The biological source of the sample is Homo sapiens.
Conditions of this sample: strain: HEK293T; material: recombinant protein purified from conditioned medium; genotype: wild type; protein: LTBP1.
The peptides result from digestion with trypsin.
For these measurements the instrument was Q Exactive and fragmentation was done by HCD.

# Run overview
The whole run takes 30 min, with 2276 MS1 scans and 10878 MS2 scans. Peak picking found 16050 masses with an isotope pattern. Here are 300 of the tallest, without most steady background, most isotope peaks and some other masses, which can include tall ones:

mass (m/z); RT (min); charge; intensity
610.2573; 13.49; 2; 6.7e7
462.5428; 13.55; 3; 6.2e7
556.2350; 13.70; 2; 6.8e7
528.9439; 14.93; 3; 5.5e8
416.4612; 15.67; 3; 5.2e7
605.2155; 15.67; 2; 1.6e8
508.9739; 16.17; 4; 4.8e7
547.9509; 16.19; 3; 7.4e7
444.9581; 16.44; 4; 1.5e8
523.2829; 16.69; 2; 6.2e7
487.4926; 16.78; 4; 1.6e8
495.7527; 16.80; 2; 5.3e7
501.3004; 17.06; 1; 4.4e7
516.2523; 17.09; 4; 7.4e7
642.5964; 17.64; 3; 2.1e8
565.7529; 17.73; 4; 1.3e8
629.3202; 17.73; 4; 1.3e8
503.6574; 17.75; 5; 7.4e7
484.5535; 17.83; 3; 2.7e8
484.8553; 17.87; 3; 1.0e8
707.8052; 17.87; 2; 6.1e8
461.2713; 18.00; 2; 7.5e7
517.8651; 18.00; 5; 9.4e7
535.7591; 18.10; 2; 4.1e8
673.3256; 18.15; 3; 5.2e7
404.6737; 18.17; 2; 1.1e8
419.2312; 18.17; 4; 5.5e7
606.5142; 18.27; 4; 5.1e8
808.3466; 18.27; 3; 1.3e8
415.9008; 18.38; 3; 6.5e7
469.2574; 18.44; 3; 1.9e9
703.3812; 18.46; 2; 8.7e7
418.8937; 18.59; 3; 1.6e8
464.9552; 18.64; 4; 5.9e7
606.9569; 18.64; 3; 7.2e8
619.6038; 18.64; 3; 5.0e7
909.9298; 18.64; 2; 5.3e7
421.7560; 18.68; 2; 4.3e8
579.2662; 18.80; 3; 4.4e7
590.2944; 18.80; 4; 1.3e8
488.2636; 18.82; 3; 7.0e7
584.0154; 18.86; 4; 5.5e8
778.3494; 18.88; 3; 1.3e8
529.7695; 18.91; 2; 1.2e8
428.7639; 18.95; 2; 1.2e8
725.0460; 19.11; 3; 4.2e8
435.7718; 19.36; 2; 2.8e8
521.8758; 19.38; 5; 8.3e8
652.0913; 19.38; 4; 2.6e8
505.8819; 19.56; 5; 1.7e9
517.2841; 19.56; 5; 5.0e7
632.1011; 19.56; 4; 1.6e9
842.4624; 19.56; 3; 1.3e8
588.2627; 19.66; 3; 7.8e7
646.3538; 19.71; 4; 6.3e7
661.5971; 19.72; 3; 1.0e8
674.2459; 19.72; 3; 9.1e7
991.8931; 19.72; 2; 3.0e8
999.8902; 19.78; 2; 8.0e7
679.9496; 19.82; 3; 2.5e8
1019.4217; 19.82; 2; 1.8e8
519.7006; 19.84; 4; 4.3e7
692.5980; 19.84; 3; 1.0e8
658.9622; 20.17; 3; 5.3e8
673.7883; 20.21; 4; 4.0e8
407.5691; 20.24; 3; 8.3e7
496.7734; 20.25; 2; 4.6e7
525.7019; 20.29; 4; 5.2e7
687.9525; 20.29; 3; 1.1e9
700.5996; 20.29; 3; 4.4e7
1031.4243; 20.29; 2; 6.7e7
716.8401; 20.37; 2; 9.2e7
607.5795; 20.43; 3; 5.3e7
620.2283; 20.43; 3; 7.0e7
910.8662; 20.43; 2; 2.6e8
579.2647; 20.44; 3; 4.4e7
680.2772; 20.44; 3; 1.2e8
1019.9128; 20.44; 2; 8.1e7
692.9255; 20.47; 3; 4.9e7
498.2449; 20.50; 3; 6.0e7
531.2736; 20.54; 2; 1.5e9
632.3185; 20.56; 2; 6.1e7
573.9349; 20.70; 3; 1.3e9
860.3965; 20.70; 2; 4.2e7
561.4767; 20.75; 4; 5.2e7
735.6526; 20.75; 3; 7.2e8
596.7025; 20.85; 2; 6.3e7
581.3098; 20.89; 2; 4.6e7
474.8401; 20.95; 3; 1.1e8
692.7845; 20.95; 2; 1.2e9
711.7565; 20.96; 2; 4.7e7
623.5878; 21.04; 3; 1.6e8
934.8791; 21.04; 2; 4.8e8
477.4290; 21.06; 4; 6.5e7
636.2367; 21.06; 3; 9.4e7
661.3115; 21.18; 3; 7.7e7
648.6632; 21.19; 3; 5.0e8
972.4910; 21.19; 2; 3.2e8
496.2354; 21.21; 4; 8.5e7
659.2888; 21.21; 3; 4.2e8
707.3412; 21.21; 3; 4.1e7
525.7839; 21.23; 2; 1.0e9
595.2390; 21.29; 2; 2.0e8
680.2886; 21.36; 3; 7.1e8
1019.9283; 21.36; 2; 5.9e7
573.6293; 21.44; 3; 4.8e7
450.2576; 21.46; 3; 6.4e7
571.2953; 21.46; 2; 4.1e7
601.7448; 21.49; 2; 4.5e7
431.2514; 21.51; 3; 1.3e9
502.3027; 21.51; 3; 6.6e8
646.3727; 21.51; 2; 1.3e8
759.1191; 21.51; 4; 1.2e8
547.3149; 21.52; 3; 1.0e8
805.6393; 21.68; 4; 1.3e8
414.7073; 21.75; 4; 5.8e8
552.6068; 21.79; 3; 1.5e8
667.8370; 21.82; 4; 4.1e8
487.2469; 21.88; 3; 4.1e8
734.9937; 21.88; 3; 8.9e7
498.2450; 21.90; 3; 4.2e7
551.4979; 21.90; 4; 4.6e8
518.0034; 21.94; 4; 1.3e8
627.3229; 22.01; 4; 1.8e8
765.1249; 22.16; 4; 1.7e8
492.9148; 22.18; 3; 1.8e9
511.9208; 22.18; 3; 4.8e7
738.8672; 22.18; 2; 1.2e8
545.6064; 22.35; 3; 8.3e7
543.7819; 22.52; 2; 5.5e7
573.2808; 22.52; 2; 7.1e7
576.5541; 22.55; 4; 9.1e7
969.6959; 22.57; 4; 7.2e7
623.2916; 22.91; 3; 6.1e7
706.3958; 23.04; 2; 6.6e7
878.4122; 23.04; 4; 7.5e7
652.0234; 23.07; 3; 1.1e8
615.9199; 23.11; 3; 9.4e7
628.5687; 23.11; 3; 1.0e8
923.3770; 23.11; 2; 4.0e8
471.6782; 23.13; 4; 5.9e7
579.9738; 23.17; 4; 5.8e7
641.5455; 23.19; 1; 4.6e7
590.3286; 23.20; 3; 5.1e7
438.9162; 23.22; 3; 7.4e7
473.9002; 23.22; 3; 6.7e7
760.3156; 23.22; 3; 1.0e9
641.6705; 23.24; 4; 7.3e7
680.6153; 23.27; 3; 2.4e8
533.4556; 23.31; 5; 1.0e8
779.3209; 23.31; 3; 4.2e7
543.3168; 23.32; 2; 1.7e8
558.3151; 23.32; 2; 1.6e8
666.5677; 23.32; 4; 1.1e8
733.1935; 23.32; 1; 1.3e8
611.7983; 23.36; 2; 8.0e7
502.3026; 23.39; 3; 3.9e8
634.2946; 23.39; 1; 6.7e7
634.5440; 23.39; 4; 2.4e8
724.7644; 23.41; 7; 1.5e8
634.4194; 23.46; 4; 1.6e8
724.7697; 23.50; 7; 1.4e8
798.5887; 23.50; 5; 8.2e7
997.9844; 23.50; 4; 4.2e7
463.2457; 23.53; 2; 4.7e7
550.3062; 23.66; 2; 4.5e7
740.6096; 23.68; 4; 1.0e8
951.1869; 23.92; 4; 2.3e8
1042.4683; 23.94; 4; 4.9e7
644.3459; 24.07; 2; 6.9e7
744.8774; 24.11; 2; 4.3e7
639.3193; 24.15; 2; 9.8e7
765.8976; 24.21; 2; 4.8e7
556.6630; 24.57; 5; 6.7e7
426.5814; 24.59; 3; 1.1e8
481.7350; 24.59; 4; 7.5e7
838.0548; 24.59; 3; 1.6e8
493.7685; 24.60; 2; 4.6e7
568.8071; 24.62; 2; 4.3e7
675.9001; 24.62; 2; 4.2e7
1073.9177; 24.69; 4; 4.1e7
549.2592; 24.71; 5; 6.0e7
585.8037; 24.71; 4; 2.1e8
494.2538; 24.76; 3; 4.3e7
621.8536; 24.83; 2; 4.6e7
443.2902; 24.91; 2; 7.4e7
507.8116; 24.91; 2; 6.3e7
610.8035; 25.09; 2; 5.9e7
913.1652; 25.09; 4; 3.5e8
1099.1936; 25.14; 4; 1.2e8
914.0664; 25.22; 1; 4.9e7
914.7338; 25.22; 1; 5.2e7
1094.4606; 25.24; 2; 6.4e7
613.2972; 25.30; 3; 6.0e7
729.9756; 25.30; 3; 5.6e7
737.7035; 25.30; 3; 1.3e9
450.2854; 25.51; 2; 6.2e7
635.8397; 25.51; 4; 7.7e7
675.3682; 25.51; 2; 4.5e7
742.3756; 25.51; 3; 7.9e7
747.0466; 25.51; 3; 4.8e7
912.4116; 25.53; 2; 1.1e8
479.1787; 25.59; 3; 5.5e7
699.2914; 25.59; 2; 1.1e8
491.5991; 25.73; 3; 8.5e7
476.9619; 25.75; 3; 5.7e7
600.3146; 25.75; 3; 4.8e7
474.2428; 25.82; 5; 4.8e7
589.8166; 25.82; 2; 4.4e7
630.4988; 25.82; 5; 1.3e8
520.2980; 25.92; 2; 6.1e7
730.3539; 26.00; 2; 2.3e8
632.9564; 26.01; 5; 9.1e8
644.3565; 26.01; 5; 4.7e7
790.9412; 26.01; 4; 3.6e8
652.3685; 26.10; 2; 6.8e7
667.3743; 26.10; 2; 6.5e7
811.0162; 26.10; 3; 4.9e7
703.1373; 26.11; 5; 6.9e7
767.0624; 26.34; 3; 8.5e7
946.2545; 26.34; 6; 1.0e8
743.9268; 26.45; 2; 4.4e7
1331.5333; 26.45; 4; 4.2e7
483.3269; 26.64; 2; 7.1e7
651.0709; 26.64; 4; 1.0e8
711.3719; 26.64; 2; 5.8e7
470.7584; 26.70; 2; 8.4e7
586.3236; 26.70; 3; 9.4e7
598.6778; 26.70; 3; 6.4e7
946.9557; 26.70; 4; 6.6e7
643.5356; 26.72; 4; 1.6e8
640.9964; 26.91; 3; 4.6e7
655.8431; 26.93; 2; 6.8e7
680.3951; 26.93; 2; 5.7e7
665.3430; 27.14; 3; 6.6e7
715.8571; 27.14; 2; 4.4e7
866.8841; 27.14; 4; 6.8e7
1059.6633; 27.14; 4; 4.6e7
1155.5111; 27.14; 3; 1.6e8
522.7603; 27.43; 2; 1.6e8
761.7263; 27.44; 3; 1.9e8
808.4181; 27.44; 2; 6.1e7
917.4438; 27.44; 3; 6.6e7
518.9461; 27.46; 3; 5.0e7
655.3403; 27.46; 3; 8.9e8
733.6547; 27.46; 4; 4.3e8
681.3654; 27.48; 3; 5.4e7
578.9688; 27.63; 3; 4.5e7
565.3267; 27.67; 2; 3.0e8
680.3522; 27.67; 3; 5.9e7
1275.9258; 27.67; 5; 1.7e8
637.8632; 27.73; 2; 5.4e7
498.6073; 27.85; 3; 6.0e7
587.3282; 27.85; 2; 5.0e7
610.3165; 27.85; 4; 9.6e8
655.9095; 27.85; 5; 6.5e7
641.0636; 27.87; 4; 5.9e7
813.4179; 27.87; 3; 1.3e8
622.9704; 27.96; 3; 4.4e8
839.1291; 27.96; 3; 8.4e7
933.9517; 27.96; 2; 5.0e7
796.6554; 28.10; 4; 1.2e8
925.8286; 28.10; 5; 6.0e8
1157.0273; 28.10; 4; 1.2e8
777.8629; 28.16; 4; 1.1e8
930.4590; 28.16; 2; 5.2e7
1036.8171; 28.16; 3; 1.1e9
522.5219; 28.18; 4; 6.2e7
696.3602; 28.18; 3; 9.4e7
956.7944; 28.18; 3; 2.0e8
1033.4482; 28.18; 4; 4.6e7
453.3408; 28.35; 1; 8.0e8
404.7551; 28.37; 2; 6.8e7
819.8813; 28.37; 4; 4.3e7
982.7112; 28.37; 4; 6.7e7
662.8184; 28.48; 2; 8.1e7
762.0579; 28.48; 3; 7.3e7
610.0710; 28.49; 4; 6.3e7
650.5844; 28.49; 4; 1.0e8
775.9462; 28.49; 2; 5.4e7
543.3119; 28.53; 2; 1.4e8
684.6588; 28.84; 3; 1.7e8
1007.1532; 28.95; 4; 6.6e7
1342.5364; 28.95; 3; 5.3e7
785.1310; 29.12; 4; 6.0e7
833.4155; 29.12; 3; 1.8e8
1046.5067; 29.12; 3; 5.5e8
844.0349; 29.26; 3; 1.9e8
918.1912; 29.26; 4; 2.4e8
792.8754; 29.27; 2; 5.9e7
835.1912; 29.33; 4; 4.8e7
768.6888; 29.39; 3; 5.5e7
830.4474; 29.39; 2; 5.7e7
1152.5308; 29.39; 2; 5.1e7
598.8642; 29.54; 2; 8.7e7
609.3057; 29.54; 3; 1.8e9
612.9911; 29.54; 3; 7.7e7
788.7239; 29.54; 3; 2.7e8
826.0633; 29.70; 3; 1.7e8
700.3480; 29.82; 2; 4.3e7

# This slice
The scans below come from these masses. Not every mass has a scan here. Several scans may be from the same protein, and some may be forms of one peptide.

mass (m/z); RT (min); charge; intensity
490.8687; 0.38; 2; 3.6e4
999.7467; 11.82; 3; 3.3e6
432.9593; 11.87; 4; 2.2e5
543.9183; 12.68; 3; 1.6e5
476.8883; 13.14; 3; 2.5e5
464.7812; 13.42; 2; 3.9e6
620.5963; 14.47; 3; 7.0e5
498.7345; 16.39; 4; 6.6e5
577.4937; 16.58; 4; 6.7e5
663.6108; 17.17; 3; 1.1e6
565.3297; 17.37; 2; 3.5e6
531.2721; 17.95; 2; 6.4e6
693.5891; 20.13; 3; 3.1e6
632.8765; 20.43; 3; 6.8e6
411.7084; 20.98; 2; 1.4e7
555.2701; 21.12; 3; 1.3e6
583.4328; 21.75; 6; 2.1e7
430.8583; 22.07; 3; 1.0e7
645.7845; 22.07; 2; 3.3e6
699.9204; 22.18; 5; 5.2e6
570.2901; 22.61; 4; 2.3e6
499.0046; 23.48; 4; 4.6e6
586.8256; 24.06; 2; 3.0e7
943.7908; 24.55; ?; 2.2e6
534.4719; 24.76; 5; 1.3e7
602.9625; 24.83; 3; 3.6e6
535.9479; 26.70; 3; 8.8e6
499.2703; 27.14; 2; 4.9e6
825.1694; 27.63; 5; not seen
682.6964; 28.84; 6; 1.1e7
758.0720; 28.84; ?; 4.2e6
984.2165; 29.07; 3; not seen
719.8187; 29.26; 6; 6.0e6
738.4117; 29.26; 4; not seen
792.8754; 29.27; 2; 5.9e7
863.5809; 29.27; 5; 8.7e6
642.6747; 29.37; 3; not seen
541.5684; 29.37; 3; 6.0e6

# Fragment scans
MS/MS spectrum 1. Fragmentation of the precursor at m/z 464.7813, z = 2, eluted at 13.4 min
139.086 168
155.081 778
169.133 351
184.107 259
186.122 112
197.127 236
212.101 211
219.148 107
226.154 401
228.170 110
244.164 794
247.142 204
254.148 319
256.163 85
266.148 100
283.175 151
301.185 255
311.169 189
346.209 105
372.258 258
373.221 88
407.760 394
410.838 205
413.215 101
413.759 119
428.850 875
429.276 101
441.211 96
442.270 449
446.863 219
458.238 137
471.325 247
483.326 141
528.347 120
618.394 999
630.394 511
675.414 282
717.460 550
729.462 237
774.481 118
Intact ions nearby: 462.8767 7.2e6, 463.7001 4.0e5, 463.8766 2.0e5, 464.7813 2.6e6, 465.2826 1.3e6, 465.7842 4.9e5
What each peak is:
ion	m/z
y(2) +PK	244.164
y(4) +KV	471.325
y(5) +G	528.347
y(8)^2+ +SAK	407.760
b(5)	458.238
y(2)-H2O	226.154
y(5)-NH3^2+	256.163
b(5)-NH3	441.211
Leading candidate: NSAKGKVPK
Assignment confidence: 90%
Source protein: Active regulator of SIRT1 (RPS19BP1, Q86WX3)

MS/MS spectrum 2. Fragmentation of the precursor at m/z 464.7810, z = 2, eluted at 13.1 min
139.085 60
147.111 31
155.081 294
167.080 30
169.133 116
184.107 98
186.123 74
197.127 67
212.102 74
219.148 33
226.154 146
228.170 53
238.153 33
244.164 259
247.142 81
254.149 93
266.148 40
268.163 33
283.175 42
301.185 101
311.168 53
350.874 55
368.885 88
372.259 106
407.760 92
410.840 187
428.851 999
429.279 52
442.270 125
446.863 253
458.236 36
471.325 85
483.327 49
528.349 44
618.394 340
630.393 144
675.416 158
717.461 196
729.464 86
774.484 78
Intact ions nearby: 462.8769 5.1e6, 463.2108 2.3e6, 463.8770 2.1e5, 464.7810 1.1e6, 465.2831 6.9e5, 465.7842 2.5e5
Same precursor as scan 1 and at about the same time. The peaks in common include scan 1's b(5), y(2), y(4), y(5) and y(8)^2+.
What each peak is:
ion	m/z
y(1) +K	147.111
y(2) +P	244.164
y(4) +KV	471.325
y(5) +G	528.349
y(8)^2+ +SAK	407.760
b(5)	458.236
y(2)-H2O	226.154
Leading candidate: NSAKGKVPK
Assignment confidence: 90%
Source protein: Active regulator of SIRT1 (RPS19BP1, Q86WX3)

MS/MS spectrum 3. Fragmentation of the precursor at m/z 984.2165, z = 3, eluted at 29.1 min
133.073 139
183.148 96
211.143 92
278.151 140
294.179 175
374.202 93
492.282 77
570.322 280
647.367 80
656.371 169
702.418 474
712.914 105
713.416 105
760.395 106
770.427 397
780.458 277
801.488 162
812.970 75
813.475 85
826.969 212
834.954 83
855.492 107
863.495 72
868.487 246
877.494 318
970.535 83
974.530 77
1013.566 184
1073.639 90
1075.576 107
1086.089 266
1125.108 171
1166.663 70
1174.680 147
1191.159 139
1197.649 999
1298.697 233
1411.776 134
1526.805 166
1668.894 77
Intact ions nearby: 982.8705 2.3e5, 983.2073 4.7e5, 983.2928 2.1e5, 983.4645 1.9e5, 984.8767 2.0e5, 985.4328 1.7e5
What each peak is:
ion	m/z
y(2) +MK	278.151
y(4) +TI	492.282
y(6) +PL	702.418
y(7) +V	801.488
y(9) +PD	1013.566
y(11) +PS	1197.649
y(12) +T	1298.697
y(13) +L	1411.776
y(14) +D	1526.805
y(20)^2+	1086.089
y(22)^2+ +PL	1191.159
b(4)	374.202
b(6) +PV	570.322
b(8) +PL	780.458
b(11) +PPV	1073.639
b(12) +T	1174.680
b(13)^2+ +H	656.371
b(14)^2+ +L	712.914
b(15)^2+ +D	770.427
b(16)^2+ +L	826.969
b(17)^2+ +T	877.494
b(21)^2+	1075.576
b(22)^2+ +V	1125.108
y(5)-H2O^2+	294.179
b(13)-H2O^2+	647.367
b(17)-H2O^2+	868.487
PL-CO internal	183.148
PL internal	211.143
b(14)^2+ 13C	713.416
Leading candidate: KASSPVPLPPVTHLDLTPSPDVPLTIMK
Assignment confidence: 90%
Source protein: Legumain (LGMN, Q99538)

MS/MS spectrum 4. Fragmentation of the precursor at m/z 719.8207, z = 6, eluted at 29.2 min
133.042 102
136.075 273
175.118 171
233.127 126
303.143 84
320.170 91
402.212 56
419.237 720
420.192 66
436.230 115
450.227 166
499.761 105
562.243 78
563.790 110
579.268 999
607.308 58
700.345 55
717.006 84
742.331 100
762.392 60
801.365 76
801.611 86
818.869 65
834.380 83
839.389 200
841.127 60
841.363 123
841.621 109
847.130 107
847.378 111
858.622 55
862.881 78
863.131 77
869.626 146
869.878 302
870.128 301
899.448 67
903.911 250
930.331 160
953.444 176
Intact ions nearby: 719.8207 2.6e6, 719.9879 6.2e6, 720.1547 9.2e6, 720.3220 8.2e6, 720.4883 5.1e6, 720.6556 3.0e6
What each peak is:
ion	m/z
y(1) +R	175.118
y(3) +PF	419.237
y(4) +C(cam)	579.268
y(5) +Y	742.331
y(6) +P	839.389
y(6)^2+	420.192
b(2) +YR	320.170
b(6)	762.392
b(7) +H	899.448
b(7)^2+	450.227
b(8)^2+ +V	499.761
b(9)^2+ +Q	563.790
b(10)^2+ +S	607.308
b(11)^2+ +W	700.345
b(14)^2+ +YDE	903.911
b(15)^2+ +V	953.444
b(17)^3+ +KD	717.006
y(3)-NH3	402.212
y(4)-NH3	562.243
b(2)-NH3	303.143
C(cam) immonium	133.042
Y immonium	136.075
Leading candidate: YRPPTFHVQSWYDEVKDFSYPYEHEC(cam)NPYC(cam)PFR
Assignment confidence: 90%
Source protein: Cysteine-rich secretory protein LCCL domain-containing 1 (CRISPLD1, Q9H336)

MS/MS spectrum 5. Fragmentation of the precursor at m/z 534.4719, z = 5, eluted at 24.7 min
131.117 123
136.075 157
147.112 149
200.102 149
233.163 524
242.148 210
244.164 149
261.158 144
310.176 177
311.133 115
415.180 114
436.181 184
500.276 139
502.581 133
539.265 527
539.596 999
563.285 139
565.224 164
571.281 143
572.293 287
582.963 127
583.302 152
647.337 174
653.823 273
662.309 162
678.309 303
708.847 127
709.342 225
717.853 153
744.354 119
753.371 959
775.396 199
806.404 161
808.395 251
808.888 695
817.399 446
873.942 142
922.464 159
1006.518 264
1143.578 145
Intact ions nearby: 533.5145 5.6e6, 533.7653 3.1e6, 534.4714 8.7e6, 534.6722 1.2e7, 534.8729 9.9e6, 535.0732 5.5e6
What each peak is:
ion	m/z
y(1) +K	147.112
y(3) +C(cam)E	436.181
y(4) +E	565.224
y(5) +L	678.309
y(6) +K	806.404
y(8) +SL	1006.518
y(9) +H	1143.578
y(9)^2+	572.293
y(10)^2+ +Y	653.823
y(11)^2+ +Q	717.853
y(12)^2+ +A	753.371
y(12)^3+	502.581
y(13)^2+ +Q	817.399
y(14)^2+ +L	873.942
y(14)^3+	582.963
b(5)	647.337
b(6) +Q	775.396
b(7) +F	922.464
y(9)-H2O^2+	563.285
y(11)-H2O^2+	708.847
y(11)-NH3^2+	709.342
y(13)-H2O^2+	808.395
y(13)-NH3^2+	808.888
QA internal	200.102
FL-CO internal	233.163
LQ internal	242.148
FL internal	261.158
Y immonium	136.075
y(14)^3+ 13C	583.302
Leading candidate: IKEEFQFLQAQYHSLKLEC(cam)EK
Assignment confidence: 99%
Source protein: Transducin-like enhancer protein 1 (TLE1, Q04724) (or a close relative)

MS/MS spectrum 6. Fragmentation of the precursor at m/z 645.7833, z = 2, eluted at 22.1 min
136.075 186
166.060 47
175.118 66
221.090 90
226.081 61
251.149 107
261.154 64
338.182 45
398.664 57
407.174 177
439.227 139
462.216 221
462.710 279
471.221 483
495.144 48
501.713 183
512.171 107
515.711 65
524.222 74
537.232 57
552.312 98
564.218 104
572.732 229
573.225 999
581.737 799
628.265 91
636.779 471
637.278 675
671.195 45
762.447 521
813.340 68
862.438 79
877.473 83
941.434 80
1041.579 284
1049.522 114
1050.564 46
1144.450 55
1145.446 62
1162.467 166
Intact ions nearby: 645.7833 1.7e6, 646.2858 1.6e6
What each peak is:
ion	m/z
y(2) +NK	261.154
y(8)	941.434
y(8)^2+	471.221
b(2) +YG	221.090
b(6)	671.195
b(10)	1144.450
y(8)-H2O^2+	462.216
y(8)-NH3^2+	462.710
p-H2O^2+	636.779
Y immonium	136.075
p-H2O^2+ 13C	637.278
b(10) 13C	1145.446
Leading candidate: YGEPGEVFINK with a calcium ion in place of two protons (+37.947 Da) (unlocalised)
Assignment confidence: 90%
Source protein: Splicing factor, proline- and glutamine-rich (SFPQ, P23246)

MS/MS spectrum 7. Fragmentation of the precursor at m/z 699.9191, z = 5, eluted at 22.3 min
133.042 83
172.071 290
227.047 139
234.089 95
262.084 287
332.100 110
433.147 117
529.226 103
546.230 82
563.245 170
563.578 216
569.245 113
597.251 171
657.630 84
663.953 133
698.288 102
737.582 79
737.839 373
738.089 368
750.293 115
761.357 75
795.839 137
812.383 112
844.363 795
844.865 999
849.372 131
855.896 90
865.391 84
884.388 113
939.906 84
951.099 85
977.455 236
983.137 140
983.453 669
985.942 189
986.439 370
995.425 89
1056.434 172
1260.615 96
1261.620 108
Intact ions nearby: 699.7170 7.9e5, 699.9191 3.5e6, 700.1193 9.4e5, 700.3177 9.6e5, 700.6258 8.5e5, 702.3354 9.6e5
What each peak is:
ion	m/z
y(4)	529.226
y(16)^2+	939.906
y(17)-NH3^2+	995.425
C(cam) immonium	133.042
Leading candidate: GKKEEETIVC(cam)N(deam)TVQNEDGFSHYSLTVHGC(cam)R
Assignment confidence: 30%
Close rivals: GKKEEETIVC(cam)NTVQ(deam)NEDGFSHYSLTVHGC(cam)R - 10%; GKKEEETIVC(cam)NTVQN(deam)EDGFSHYSLTVHGC(cam)R - 10%
Source protein: Calsyntenin-3 (CLSTN3, Q9BQT9), if the peptide is right

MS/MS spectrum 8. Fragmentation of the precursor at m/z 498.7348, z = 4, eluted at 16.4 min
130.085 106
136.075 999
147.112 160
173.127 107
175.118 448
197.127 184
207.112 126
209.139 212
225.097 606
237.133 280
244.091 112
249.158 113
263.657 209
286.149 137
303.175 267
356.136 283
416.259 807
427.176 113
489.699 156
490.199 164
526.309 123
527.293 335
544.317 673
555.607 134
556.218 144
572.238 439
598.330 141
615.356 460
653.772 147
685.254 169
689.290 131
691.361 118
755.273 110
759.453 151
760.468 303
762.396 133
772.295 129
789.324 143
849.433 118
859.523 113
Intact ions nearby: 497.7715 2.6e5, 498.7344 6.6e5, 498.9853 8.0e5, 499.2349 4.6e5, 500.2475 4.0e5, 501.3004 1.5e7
What each peak is:
ion	m/z
y(1) +R	175.118
y(2) +Q	303.175
y(3) +L	416.259
y(4) +Q	544.317
y(5) +A	615.356
b(2) +SH	225.097
b(3) +M	356.136
b(4) +A	427.176
b(5) +E	556.218
b(6) +E	685.254
b(7) +S	772.295
b(10)^2+ +KNE	572.238
b(11)^2+ +Y	653.772
b(12)^2+ +A	689.290
y(2)-NH3	286.149
y(4)-H2O	526.309
y(4)-NH3	527.293
y(5)-NH3	598.330
NE internal	244.091
Y immonium	136.075
Leading candidate: SHMAEESKNEYAAQLQR
Assignment confidence: 99%
Source protein: Cdc42-interacting protein 4 (TRIP10, Q15642)

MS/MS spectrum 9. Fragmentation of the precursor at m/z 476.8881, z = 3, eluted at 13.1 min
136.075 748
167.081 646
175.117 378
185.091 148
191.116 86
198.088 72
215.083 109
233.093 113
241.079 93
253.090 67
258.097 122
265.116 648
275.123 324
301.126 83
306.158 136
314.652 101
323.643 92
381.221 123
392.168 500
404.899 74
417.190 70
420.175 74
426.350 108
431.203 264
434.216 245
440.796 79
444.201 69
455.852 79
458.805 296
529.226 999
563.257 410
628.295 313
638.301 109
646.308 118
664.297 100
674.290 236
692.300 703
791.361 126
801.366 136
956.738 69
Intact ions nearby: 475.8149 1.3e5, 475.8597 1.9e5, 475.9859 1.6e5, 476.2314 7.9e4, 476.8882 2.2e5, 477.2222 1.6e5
What each peak is:
ion	m/z
y(1) +R	175.117
y(3) +GC(cam)	392.168
y(4) +H	529.226
y(4)^2+	265.116
y(5) +V	628.295
y(5)^2+	314.652
y(6) +Y	791.361
y(10)^2+	646.308
y(10)^3+	431.203
b(2) +HH	275.123
b(5) +YSL	638.301
b(6) +Y	801.366
b(3)-H2O	420.175
HY internal	301.126
Y immonium	136.075
Leading candidate: HHYSLYVHGC(cam)R
Assignment confidence: 99%
Source protein: Calsyntenin-1 (CLSTN1, O94985)

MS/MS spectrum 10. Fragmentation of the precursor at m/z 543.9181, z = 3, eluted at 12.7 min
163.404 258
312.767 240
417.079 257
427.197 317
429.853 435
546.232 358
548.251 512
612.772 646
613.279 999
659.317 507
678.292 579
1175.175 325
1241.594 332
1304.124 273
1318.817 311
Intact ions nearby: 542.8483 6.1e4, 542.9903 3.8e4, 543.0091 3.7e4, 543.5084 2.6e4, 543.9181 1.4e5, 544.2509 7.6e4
What each peak is:
ion	m/z
b(4)	546.232
b(5) +L	659.317
b(6)^2+ +H(cam)	427.197
b(8)^2+ +NQ	548.251
b(9)^2+ +E	612.772
b(10)^2+ +M	678.292
Leading candidate: RMEELH(cam)NQEMQK
Assignment confidence: 90%
Source protein: Splicing factor, proline- and glutamine-rich (SFPQ, P23246)

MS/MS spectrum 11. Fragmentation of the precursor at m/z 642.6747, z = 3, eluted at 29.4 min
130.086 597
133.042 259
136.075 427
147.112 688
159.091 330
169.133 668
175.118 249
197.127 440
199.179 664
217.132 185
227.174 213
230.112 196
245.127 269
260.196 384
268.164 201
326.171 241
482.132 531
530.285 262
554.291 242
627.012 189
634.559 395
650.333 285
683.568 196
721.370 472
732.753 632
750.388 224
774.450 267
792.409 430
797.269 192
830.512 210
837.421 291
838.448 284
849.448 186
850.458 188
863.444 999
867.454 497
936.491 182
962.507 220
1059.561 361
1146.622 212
What each peak is:
ion	m/z
y(1) +K	147.112
y(2) +L	260.196
y(5) +MC(cam)V	650.333
y(6) +A	721.370
y(7) +A	792.409
y(8) +A	863.444
y(9) +V	962.507
y(10) +P	1059.561
y(10)^2+	530.285
b(7)	867.454
y(1)-NH3	130.086
b(7)-H2O	849.448
VP-CO internal	169.133
VP internal	197.127
PVA internal	268.164
C(cam) immonium	133.042
Y immonium	136.075
b(7)-H2O 13C	850.458
Leading candidate: LKYFDTVPVAAAMC(cam)VLK
Assignment confidence: 99%
Source protein: Splicing factor 3B subunit 3 (SF3B3, Q15393)

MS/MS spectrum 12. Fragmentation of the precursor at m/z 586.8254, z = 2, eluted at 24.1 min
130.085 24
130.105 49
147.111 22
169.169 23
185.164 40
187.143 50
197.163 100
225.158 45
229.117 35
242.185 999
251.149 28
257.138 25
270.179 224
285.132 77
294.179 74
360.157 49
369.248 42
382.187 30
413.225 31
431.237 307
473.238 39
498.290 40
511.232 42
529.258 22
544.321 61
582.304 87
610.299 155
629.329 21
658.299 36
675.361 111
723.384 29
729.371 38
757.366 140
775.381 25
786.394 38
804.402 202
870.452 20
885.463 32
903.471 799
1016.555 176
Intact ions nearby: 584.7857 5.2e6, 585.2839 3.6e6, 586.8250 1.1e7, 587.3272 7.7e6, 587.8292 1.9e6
What each peak is: none made
Leading candidate: no reliable match

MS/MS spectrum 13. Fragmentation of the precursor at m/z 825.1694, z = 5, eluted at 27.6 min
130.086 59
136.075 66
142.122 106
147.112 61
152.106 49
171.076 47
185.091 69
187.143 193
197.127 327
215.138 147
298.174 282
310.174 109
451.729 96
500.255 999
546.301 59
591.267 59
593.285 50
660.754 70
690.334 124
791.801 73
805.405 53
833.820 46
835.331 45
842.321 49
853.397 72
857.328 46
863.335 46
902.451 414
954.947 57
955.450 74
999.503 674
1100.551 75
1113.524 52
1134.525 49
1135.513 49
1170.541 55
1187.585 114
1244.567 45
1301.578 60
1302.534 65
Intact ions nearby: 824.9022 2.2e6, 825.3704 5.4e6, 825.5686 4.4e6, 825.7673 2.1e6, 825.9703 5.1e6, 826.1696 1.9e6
What each peak is:
ion	m/z
y(1) +K	147.112
y(2) +Y	310.174
y(4) +HV	546.301
y(6) +C(cam)V	805.405
y(7) +P	902.451
y(7)^2+	451.729
y(8) +P	999.503
y(8)^2+	500.255
y(9) +T	1100.551
y(10) +S	1187.585
y(20)^2+	1170.541
b(2) +LT	215.138
y(1)-NH3	130.086
b(2)-H2O	197.127
b(3)-H2O	298.174
a(2)	187.143
PPC(cam)VH internal	591.267
PC(cam)VHV internal	593.285
PPC(cam)VHV internal	690.334
Y immonium	136.075
Leading candidate: LTTPGFSHSC(cam)SMSQNFDMFVSHYSSVSTPPC(cam)VHVYK
Assignment confidence: 90%
Source protein: Dipeptidyl peptidase 9 (DPP9, Q86TI2)

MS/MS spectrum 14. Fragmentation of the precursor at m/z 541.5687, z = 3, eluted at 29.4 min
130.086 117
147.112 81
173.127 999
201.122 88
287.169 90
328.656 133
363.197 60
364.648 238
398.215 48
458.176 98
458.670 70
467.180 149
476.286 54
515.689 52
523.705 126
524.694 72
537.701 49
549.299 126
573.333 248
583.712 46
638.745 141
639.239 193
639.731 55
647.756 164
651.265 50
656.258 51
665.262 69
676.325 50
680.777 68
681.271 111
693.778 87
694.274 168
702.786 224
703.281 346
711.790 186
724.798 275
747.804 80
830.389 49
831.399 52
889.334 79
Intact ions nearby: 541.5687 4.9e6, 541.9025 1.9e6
What each peak is:
ion	m/z
y(1) +K	147.112
y(5)	549.299
y(8)^2+ +D(ca)WC(cam)	524.694
y(10)^2+ +FV	647.756
y(11)^2+ +Q	711.790
b(2) +SI	201.122
y(1)-NH3	130.086
y(8)-H2O^2+	515.689
y(11)-H2O^2+	702.786
y(11)-NH3^2+	703.281
a(2)	173.127
Leading candidate: SIQFVDWC(cam)PTGFK with a calcium ion in place of two protons (+37.947 Da) (unlocalised)
Assignment confidence: 40%
Source protein: Tubulin alpha-1B chain (TUBA1B, P68363) (or a close relative), if the peptide is right

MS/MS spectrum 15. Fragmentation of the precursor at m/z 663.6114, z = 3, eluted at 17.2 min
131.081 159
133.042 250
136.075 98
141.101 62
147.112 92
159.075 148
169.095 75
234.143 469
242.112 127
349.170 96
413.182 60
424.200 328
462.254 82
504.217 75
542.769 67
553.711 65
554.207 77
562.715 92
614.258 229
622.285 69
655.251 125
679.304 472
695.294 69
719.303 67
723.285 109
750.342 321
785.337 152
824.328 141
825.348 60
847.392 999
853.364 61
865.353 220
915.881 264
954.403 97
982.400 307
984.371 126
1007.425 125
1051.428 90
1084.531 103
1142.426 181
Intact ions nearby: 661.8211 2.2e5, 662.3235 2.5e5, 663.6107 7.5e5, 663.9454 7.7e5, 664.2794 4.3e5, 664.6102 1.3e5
What each peak is:
ion	m/z
y(1) +K	147.112
y(2) +S	234.143
y(3) +D	349.170
y(4) +L	462.254
y(5) +C(cam)	622.285
y(6) +G	679.304
y(7) +A	750.342
y(8) +P	847.392
y(8)^2+	424.200
y(9) +C(cam)	1007.425
y(9)^2+	504.217
y(13)^2+	785.337
y(14)^2+ +C(cam)	865.353
y(15)^2+ +T	915.881
b(2) +GT	159.075
b(7)	853.364
b(8) +E	982.400
b(9) +C(cam)	1142.426
y(12)-H2O^2+	719.303
b(3)-H2O	242.112
b(9)-H2O^2+	562.715
a(2)	131.081
a(8)	954.403
PA-CO internal	141.101
PA internal	169.095
PAGC(cam)LD internal	614.258
C(cam) immonium	133.042
Y immonium	136.075
Leading candidate: GTTC(cam)NRYEC(cam)PAGC(cam)LDSK
Assignment confidence: 99%
Source protein: Cysteine-rich secretory protein LCCL domain-containing 1 (CRISPLD1, Q9H336)

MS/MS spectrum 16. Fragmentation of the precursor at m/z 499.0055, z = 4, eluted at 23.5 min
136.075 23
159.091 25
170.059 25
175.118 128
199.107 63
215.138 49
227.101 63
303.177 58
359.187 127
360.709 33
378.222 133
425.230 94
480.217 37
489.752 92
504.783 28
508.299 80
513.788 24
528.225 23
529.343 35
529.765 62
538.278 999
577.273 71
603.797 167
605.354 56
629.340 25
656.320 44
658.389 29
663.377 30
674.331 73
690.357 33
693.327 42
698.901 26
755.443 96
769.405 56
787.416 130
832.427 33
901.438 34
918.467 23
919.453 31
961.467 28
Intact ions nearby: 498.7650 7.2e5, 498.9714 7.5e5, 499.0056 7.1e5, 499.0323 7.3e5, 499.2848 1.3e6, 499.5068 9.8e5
What each peak is:
ion	m/z
y(1) +R	175.118
y(5)^2+	360.709
y(6)^2+ +E	425.230
y(7)^2+ +E	489.752
y(8)^2+ +P	538.278
y(8)^3+	359.187
y(9)^2+ +M	603.797
b(6)	674.331
b(7) +L	787.416
y(6)-NH3	832.427
y(7)-NH3	961.467
y(8)-NH3^2+	529.765
b(6)-H2O	656.320
b(7)-H2O	769.405
PE-CO internal	199.107
PE internal	227.101
Leading candidate: LKTEDSLMPEEEFLRR
Assignment confidence: 90%
Source protein: Splicing factor 3A subunit 1 (SF3A1, Q15459)

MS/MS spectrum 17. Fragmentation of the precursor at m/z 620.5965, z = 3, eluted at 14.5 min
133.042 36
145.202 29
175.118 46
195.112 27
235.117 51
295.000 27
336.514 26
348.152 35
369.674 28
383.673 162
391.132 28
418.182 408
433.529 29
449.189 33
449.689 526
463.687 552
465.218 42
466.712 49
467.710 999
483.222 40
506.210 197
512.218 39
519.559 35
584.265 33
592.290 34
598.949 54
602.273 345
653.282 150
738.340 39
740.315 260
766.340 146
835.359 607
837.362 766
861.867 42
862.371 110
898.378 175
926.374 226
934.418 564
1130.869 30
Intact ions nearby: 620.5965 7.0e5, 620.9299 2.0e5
What each peak is:
ion	m/z
y(1) +R	175.118
y(4) +GGC(cam)	449.189
y(5) +G	506.210
y(6) +F	653.282
y(7) +S	740.315
y(8) +P	837.362
y(9) +P	934.418
y(9)^2+	467.710
y(16)^2+	861.867
b(6)^2+	348.152
b(7) +A	766.340
b(7)^2+	383.673
b(8) +C(cam)	926.374
b(8)^2+	463.687
b(9)^2+ +P	512.218
a(7)	738.340
a(8)	898.378
PP internal	195.112
C(cam) immonium	133.042
Leading candidate: HGRPC(cam)SAC(cam)PPSFGGGC(cam)R
Assignment confidence: 99%
Source protein: Cysteine-rich secretory protein LCCL domain-containing 1 (CRISPLD1, Q9H336)

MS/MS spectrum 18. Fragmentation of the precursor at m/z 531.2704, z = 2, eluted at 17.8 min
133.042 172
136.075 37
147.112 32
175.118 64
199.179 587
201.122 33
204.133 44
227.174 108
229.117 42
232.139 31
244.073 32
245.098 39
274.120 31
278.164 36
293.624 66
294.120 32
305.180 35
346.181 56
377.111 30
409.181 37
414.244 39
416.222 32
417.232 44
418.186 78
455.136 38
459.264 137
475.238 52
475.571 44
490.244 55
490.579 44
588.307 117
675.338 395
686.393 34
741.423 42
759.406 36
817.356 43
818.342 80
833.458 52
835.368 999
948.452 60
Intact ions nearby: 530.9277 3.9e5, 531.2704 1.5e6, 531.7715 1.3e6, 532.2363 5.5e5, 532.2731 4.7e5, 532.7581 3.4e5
What each peak is:
ion	m/z
y(1) +R	175.118
y(2) +G	232.139
y(3) +N	346.181
y(4) +L	459.264
y(5) +E	588.307
y(6) +S	675.338
y(7) +C(cam)	835.368
y(7)^2+	418.186
y(8) +I	948.452
b(2) +LI	227.174
y(7)-H2O	817.356
y(7)-NH3	818.342
y(7)-H2O^2+	409.181
a(2)	199.179
IC(cam) internal	274.120
C(cam)SE internal	377.111
C(cam) immonium	133.042
Leading candidate: LIC(cam)SELNGR
Assignment confidence: 99%
Source protein: Calsyntenin-1 (CLSTN1, O94985)

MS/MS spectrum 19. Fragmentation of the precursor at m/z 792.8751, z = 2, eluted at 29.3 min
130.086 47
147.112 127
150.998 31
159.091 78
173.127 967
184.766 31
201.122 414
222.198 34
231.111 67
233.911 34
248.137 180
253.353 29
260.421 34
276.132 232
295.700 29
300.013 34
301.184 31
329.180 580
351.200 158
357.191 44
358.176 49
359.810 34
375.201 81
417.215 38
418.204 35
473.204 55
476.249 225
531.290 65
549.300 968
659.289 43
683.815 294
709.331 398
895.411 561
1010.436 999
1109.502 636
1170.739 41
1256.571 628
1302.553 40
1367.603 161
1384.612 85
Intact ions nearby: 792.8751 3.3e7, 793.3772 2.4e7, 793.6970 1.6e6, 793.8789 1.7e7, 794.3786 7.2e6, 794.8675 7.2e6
What each peak is:
ion	m/z
y(1) +K	147.112
y(3) +GF	351.200
y(5) +PT	549.300
y(6) +C(cam)	709.331
y(7) +W	895.411
y(8) +D	1010.436
y(9) +V	1109.502
y(10) +F	1256.571
b(2) +SI	201.122
b(3) +Q	329.180
b(4) +F	476.249
y(1)-NH3	130.086
y(5)-H2O	531.290
y(11)-NH3	1367.603
y(11)-H2O^2+	683.815
a(2)	173.127
a(3)	301.184
QF-CO internal	248.137
QF internal	276.132
QFV internal	375.201
W immonium	159.091
Leading candidate: SIQFVDWC(cam)PTGFK
Assignment confidence: 99%
Source protein: Tubulin alpha-1B chain (TUBA1B, P68363) (or a close relative)

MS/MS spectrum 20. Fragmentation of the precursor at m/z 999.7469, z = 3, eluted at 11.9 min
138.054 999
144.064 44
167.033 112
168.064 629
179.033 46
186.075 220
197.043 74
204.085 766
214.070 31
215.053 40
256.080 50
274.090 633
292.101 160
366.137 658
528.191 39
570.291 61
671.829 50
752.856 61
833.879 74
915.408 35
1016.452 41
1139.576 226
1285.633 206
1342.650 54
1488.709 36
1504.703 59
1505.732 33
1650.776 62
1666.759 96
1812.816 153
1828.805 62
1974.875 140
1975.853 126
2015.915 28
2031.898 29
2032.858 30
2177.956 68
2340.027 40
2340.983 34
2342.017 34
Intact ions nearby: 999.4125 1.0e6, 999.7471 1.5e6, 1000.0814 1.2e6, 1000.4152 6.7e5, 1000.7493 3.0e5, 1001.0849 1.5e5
What each peak is: none made
Leading candidate: no peptide assigned

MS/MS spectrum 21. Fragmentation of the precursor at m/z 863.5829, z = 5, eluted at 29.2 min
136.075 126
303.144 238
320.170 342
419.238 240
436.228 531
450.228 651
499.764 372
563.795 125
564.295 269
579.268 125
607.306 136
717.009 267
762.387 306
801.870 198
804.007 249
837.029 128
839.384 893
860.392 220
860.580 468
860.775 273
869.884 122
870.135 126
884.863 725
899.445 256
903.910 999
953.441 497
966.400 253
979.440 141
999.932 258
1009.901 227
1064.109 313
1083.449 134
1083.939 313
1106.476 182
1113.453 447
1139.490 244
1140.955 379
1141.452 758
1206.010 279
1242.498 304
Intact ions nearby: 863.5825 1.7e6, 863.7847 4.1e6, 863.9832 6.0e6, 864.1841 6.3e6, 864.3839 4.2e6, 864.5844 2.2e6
The same neutral mass as scan 4, in a different charge state and at about the same time. The peaks in common include scan 4's b(8)^2+, b(9)^2+, b(10)^2+, b(14)^2+, b(17)^3+, y(3), y(4) and y(6).
What each peak is:
ion	m/z
y(3) +PFR	419.238
y(4) +C(cam)	579.268
y(6) +PY	839.384
y(7) +N	953.441
y(8) +C(cam)	1113.453
y(9) +E	1242.498
y(13)^2+	884.863
y(14)^2+ +Y	966.400
y(15)^2+ +S	1009.901
y(16)^2+ +F	1083.449
y(17)^2+ +D	1140.955
b(2) +YR	320.170
b(6)	762.387
b(7) +H	899.445
b(7)^2+	450.228
b(8)^2+ +V	499.764
b(9)^2+ +Q	563.795
b(10)^2+ +S	607.306
b(14)^2+	903.910
b(17)^3+ +VKD	717.009
b(2)-NH3	303.144
Y immonium	136.075
y(17)^2+ 13C	1141.452
Leading candidate: YRPPTFHVQSWYDEVKDFSYPYEHEC(cam)NPYC(cam)PFR
Assignment confidence: 99%
Source protein: Cysteine-rich secretory protein LCCL domain-containing 1 (CRISPLD1, Q9H336)

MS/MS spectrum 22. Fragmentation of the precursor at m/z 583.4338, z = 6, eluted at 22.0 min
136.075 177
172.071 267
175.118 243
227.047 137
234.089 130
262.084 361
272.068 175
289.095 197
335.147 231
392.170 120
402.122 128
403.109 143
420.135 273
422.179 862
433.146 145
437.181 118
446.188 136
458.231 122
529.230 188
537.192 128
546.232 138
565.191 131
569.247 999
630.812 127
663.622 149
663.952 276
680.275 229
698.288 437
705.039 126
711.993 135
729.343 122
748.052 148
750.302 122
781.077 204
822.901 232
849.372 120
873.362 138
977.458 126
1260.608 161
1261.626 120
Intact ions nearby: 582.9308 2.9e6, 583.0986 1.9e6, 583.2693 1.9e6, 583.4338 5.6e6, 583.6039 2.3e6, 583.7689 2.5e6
What each peak is:
ion	m/z
y(1) +R	175.118
y(2) +C(cam)	335.147
y(3) +G	392.170
y(4) +H	529.230
y(6) +TV	729.343
Y immonium	136.075
Leading candidate: GKKEEETIVC(cam)N(deam)TVQNEDGFSHYSLTVHGC(cam)R
Assignment confidence: 25%
Close rivals: GKKEEETIVC(cam)NTVQN(deam)EDGFSHYSLTVHGC(cam)R - 25%; GKKEEETIVC(cam)NTVQ(deam)NEDGFSHYSLTVHGC(cam)R - 5%
Source protein: Calsyntenin-3 (CLSTN3, Q9BQT9), if the peptide is right

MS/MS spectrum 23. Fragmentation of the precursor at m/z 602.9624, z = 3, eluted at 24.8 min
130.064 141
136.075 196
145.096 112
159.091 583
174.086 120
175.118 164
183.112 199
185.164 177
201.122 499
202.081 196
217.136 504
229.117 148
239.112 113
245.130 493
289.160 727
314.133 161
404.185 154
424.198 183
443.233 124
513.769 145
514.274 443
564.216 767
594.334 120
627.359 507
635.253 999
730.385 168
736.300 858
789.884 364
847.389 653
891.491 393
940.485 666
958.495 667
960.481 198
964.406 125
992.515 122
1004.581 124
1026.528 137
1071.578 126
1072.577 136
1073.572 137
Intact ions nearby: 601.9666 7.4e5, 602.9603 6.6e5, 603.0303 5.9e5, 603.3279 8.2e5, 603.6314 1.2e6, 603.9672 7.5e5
What each peak is:
ion	m/z
y(1) +R	175.118
y(2) +N	289.160
y(3) +D	404.185
y(4) +C(cam)	564.216
y(5) +A	635.253
y(6) +T	736.300
y(8) +DL	964.406
y(13)^2+	789.884
b(2) +EV	229.117
b(8)	958.495
b(9) +L	1071.578
b(4)-H2O	514.274
b(5)-H2O	627.359
b(8)-H2O	940.485
a(2)	201.122
PTD internal	314.133
b(9) 13C	1072.577
b(9) 13C2	1073.572
Leading candidate: EVFRLPTDLTAC(cam)DNR
Assignment confidence: 99%
Source protein: NudC domain-containing protein 1 (NUDCD1, Q96RS6)

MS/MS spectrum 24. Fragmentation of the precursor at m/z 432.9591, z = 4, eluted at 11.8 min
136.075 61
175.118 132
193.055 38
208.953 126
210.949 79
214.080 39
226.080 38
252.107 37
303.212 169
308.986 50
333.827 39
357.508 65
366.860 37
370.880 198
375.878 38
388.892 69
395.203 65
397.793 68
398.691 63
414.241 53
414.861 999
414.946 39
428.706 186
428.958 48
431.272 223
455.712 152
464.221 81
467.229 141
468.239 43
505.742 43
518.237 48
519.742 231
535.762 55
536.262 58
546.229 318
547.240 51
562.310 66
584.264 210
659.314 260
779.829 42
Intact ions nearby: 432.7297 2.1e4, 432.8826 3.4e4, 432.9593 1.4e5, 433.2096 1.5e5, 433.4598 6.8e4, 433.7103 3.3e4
What each peak is:
ion	m/z
y(1) +R	175.118
y(2) +K	303.212
y(3) +Q	431.272
y(4) +M	562.310
y(7)^2+ +NQE	467.229
y(8)^2+ +H	535.762
y(8)^3+	357.508
y(9)^3+ +L	395.203
b(4)	546.229
b(5) +L	659.314
b(6)^2+ +H	398.691
b(7)^2+ +N	455.712
b(8)^2+ +Q	519.742
b(9)^2+ +E	584.264
y(3)-NH3	414.241
a(4)	518.237
p-NH3^4+	428.706
HN internal	252.107
p-NH3^4+ 13C	428.958
y(8)^2+ 13C	536.262
Leading candidate: RMEELHNQEMQKR
Assignment confidence: 99%
Source protein: Splicing factor, proline- and glutamine-rich (SFPQ, P23246)

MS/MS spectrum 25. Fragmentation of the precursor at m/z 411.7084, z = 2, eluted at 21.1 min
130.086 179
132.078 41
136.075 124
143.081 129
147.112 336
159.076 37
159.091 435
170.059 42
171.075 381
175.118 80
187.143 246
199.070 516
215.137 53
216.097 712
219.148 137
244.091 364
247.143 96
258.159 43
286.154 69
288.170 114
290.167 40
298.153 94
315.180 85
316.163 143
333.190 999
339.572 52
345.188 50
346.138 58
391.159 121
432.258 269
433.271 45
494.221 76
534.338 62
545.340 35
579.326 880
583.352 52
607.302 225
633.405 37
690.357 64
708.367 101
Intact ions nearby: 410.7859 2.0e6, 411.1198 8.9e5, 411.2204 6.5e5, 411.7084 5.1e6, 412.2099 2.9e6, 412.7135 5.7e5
What each peak is:
ion	m/z
y(1) +R	175.118
y(4) +QLY	579.326
y(4)^2+	290.167
b(3) +EGG	244.091
a(2)	159.076
a(3)	216.097
Y immonium	136.075
Leading candidate: EGGQLYR
Assignment confidence: 35%
Source protein: 1-phosphatidylinositol 4,5-bisphosphate phosphodiesterase eta-1 (PLCH1, Q4KWH8), if the peptide is right

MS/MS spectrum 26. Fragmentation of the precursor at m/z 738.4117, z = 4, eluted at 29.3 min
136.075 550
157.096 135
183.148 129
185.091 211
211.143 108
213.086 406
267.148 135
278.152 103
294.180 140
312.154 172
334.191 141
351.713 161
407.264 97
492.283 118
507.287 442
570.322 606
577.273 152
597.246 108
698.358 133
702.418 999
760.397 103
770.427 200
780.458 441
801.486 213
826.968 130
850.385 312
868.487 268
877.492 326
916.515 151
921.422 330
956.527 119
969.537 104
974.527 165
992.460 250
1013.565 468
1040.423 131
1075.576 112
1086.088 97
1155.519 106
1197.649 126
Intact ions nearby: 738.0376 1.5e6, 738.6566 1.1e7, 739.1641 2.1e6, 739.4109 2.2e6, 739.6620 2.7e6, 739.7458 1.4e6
Same neutral mass as scan 3, at another charge and at about the same time. Recurring here: that scan's b(21)^2+, y(2), y(4), y(6), y(7), y(9), y(11) and y(20)^2+.
What each peak is:
ion	m/z
y(2) +MK	278.152
y(4) +TI	492.283
y(6) +PL	702.418
y(6)^2+	351.713
y(7) +V	801.486
y(8) +D	916.515
y(9) +P	1013.565
y(9)^2+	507.287
y(11) +PS	1197.649
y(20)^2+	1086.088
b(6)	570.322
b(7)^2+ +P	334.191
b(8) +L	780.458
b(15)^2+	770.427
b(16)^2+ +L	826.968
b(17)^2+ +T	877.492
b(19)^2+ +PS	969.537
b(21)^2+ +PD	1075.576
y(5)-H2O^2+	294.180
b(17)-H2O^2+	868.487
SP-CO internal	157.096
PL-CO internal	183.148
SP internal	185.091
PL internal	211.143
PD internal	213.086
PDV internal	312.154
PVPL internal	407.264
Leading candidate: KASSPVPLPPVTHLDLTPSPDVPLTIMK
Assignment confidence: 90%
Source protein: Legumain (LGMN, Q99538)

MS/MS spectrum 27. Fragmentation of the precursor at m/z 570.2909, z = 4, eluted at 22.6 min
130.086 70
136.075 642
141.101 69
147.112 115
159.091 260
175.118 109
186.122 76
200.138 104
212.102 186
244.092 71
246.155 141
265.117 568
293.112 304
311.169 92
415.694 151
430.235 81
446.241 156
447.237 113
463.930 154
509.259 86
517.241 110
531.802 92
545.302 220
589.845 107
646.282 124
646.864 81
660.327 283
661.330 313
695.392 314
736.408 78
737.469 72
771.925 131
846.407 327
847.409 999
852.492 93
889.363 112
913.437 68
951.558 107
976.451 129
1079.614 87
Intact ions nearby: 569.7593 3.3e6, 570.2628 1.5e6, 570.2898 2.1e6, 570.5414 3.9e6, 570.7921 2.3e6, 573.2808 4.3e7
What each peak is:
ion	m/z
y(1) +K	147.112
y(6)	737.469
y(7) +D	852.492
y(8) +V	951.558
y(9) +Q	1079.614
y(10)^2+ +V	589.845
y(11)^2+ +N	646.864
y(12)^2+ +P	695.392
y(12)^3+	463.930
b(2) +AK	200.138
b(5) +MDA	517.241
b(6) +E	646.282
b(8) +QD	889.363
y(1)-NH3	130.086
y(9)-NH3^2+	531.802
PNV internal	311.169
Leading candidate: AKMDAEQDPNVQVDHLNLLK
Assignment confidence: 99%
Source protein: Nucleobindin-1 (NUCB1, Q02818)

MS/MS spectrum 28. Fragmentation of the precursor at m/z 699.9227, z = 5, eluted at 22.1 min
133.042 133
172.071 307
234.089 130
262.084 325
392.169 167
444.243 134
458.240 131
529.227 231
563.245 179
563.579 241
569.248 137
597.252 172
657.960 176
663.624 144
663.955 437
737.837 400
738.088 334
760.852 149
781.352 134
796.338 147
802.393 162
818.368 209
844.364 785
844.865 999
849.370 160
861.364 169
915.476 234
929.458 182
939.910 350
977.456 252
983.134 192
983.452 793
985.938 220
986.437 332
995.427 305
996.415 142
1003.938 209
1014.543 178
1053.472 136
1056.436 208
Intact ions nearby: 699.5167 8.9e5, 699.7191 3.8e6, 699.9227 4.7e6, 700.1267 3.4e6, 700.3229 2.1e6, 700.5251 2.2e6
What each peak is:
ion	m/z
y(3) +GC(cam)R	392.169
y(4) +H	529.227
y(8)	929.458
y(13)^2+	760.852
y(14)^2+ +D	818.368
y(16)^2+ +NE	939.910
y(17)^2+ +Q	1003.938
y(18)^2+ +V	1053.472
b(7)	802.393
b(8) +I	915.476
b(8)^2+	458.240
b(9) +V	1014.543
y(17)-NH3^2+	995.427
C(cam) immonium	133.042
Leading candidate: GKKEEETIVC(cam)NTVQNEDGFSHYSLTVHGC(cam)R as its M+1 isotope
Assignment confidence: 80%
Close rivals: GKKEEETIVC(cam)N(deam)TVQNEDGFSHYSLTVHGC(cam)R - 10%
The extra dalton could be deamidation or an isotope peak.
Source protein: Calsyntenin-3 (CLSTN3, Q9BQT9)

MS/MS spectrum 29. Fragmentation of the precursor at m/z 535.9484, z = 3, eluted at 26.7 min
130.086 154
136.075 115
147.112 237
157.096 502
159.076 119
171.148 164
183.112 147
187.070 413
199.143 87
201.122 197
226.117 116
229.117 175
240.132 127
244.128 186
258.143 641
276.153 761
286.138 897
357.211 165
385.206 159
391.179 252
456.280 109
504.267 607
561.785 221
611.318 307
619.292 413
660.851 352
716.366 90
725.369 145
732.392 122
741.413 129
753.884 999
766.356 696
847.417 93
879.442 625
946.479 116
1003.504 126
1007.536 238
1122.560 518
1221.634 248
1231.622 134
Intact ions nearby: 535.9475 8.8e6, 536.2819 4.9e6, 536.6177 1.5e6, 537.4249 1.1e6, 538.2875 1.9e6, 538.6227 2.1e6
What each peak is:
ion	m/z
y(1) +K	147.112
y(2) +E	276.153
y(3) +D	391.179
y(4) +L	504.267
y(5) +D	619.292
y(6) +F	766.356
y(7) +L	879.442
y(8) +K	1007.536
y(9) +D	1122.560
y(9)^2+	561.785
y(10) +V	1221.634
y(10)^2+	611.318
y(11)^2+ +V	660.851
y(12)^2+ +E	725.369
y(13)^2+ +G	753.884
b(2) +VG	157.096
b(3) +E	286.138
b(4) +V	385.206
y(1)-NH3	130.086
y(12)-H2O^2+	716.366
a(3)	258.143
a(4)	357.211
GE-CO internal	159.076
VV-CO internal	171.148
GE internal	187.070
VV internal	199.143
EV-CO internal	201.122
EV internal	229.117
DK internal	244.128
VDKL internal	456.280
Leading candidate: VGEVVDKLFDLDEK
Assignment confidence: 99%
Source protein: Protein SAAL1 (SAAL1, Q96ER3)

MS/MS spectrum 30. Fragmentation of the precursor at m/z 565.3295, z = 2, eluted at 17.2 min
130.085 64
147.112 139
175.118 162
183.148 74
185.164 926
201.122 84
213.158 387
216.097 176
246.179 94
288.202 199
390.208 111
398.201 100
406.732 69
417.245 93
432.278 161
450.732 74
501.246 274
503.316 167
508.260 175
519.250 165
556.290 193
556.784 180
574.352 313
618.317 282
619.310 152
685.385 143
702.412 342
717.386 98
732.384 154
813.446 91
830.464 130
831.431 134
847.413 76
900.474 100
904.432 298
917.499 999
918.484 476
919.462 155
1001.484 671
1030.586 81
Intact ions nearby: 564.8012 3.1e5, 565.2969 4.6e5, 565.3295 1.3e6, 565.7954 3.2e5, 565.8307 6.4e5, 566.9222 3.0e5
What each peak is:
ion	m/z
y(1) +K	147.112
y(2) +V	246.179
y(4) +SV	432.278
y(5) +A	503.316
y(6) +A	574.352
y(7) +Q	702.412
y(8) +Q	830.464
y(9) +S	917.499
y(10) +L	1030.586
b(2) +VL	213.158
y(1)-NH3	130.085
y(7)-NH3	685.385
y(8)-NH3	813.446
y(8)-H2O^2+	406.732
y(9)-NH3	900.474
a(2)	185.164
LS internal	201.122
SQ internal	216.097
Leading candidate: VLSQQAASVVK
Assignment confidence: 99%
Source protein: Adenylosuccinate lyase (ADSL, P30566)

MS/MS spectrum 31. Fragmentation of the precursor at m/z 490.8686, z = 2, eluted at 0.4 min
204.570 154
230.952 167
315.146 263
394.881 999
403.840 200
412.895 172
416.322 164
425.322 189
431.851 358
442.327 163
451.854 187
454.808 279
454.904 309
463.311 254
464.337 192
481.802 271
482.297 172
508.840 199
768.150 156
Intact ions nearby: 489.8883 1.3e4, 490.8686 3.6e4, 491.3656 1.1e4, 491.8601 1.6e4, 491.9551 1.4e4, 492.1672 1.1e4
What each peak is: none made
Leading candidate: unassigned

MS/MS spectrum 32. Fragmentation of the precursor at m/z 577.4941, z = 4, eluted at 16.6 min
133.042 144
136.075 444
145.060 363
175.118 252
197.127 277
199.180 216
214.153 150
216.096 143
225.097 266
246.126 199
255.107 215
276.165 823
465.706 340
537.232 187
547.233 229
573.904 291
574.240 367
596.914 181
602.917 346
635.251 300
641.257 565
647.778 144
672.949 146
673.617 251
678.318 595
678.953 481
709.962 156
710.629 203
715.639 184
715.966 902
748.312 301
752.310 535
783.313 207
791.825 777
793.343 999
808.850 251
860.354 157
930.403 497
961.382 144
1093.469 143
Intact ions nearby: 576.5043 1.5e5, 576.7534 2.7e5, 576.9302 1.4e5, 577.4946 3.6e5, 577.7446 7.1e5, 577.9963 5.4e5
What each peak is:
ion	m/z
y(1) +R	175.118
y(2) +T	276.165
y(5) +SWE	678.318
y(6) +D	793.343
y(7) +H	930.403
y(7)^2+	465.706
y(8) +Y	1093.469
y(8)^2+	547.233
y(10)^2+ +SN	647.778
y(12)^2+ +SN	748.312
y(13)^2+ +S	791.825
y(14)^2+ +H	860.354
y(14)^3+	573.904
y(15)^3+ +S	602.917
y(16)^2+ +D	961.382
y(16)^3+	641.257
y(17)^3+ +I	678.953
b(2) +GS	145.060
y(13)-NH3^2+	783.313
b(3)-H2O	255.107
SQ internal	216.096
SH internal	225.097
Y immonium	136.075
y(14)^3+ 13C	574.240
Leading candidate: GSQIDSHSSNSNYHDSWETR
Assignment confidence: 99%
Source protein: Zinc finger CCCH domain-containing protein 13 (ZC3H13, Q5T200)

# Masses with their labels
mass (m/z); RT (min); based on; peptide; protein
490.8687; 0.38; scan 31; not assigned; -
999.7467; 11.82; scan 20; not assigned; -
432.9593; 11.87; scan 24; RMEELHNQEMQKR; SFPQ
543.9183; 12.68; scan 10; RMEELH(cam)NQEMQK; SFPQ
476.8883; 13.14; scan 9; HHYSLYVHGC(cam)R; CLSTN1
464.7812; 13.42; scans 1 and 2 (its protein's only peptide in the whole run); NSAKGKVPK; RPS19BP1 (rests on one peptide)
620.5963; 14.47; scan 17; HGRPC(cam)SAC(cam)PPSFGGGC(cam)R; CRISPLD1
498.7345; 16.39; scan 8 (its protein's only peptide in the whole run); SHMAEESKNEYAAQLQR; TRIP10 (rests on one peptide)
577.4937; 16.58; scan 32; GSQIDSHSSNSNYHDSWETR; ZC3H13
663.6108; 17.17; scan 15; GTTC(cam)NRYEC(cam)PAGC(cam)LDSK; CRISPLD1
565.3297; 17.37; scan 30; VLSQQAASVVK; ADSL
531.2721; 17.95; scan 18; LIC(cam)SELNGR; CLSTN1
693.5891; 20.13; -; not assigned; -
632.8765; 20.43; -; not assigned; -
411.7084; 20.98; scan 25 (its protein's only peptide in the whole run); EGGQLYR (only a guess); PLCH1, if the peptide is right (rests on one peptide)
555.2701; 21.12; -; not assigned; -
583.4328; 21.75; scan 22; GKKEEETIVC(cam)N(deam)TVQNEDGFSHYSLTVHGC(cam)R (only a guess); CLSTN3, if the peptide is right
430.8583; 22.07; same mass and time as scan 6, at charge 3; YGEPGEVFINK with a calcium ion in place of two protons (+37.947 Da) (unlocalised); SFPQ
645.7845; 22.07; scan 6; YGEPGEVFINK with a calcium ion in place of two protons (+37.947 Da); the site is not settled; SFPQ
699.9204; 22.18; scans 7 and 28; GKKEEETIVC(cam)NTVQNEDGFSHYSLTVHGC(cam)R as its M+1 isotope (uncertain); CLSTN3
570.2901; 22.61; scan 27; AKMDAEQDPNVQVDHLNLLK; NUCB1
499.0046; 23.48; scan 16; LKTEDSLMPEEEFLRR; SF3A1
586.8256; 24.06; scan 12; not assigned; -
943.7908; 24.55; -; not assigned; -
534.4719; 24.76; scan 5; IKEEFQFLQAQYHSLKLEC(cam)EK; TLE1 (or a close relative)
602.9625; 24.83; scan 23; EVFRLPTDLTAC(cam)DNR; NUDCD1
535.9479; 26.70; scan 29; VGEVVDKLFDLDEK; SAAL1
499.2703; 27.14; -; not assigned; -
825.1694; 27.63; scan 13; LTTPGFSHSC(cam)SMSQNFDMFVSHYSSVSTPPC(cam)VHVYK; DPP9
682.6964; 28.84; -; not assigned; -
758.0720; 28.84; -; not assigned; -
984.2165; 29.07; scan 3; KASSPVPLPPVTHLDLTPSPDVPLTIMK; LGMN
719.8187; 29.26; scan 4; YRPPTFHVQSWYDEVKDFSYPYEHEC(cam)NPYC(cam)PFR; CRISPLD1
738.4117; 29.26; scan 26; KASSPVPLPPVTHLDLTPSPDVPLTIMK; LGMN
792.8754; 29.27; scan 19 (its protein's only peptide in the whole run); SIQFVDWC(cam)PTGFK; TUBA1B (or a close relative) (rests on one peptide)
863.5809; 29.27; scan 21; YRPPTFHVQSWYDEVKDFSYPYEHEC(cam)NPYC(cam)PFR; CRISPLD1
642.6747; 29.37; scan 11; LKYFDTVPVAAAMC(cam)VLK; SF3B3
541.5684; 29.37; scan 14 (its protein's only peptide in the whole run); SIQFVDWC(cam)PTGFK plus a calcium ion in place of two protons (+37.947 Da), site not determined (only a guess); TUBA1B (or a close relative), if the peptide is right (rests on one peptide)

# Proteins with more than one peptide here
- Scans 4, 15, 17 and 21: 3 peptides of Cysteine-rich secretory protein LCCL domain-containing 1 (CRISPLD1, Q9H336). These scans cover residues 127-159, 220-236 and 305-321 of its 500 residues.
- Scans 6, 10 and 24: 3 peptides of Splicing factor, proline- and glutamine-rich (SFPQ, P23246). These scans cover residues 320-330 and 548-560 of its 707 residues.
- Scans 9 and 18: 2 peptides of Calsyntenin-1 (CLSTN1, O94985). These scans cover residues 416-426 and 792-800 of its 981 residues.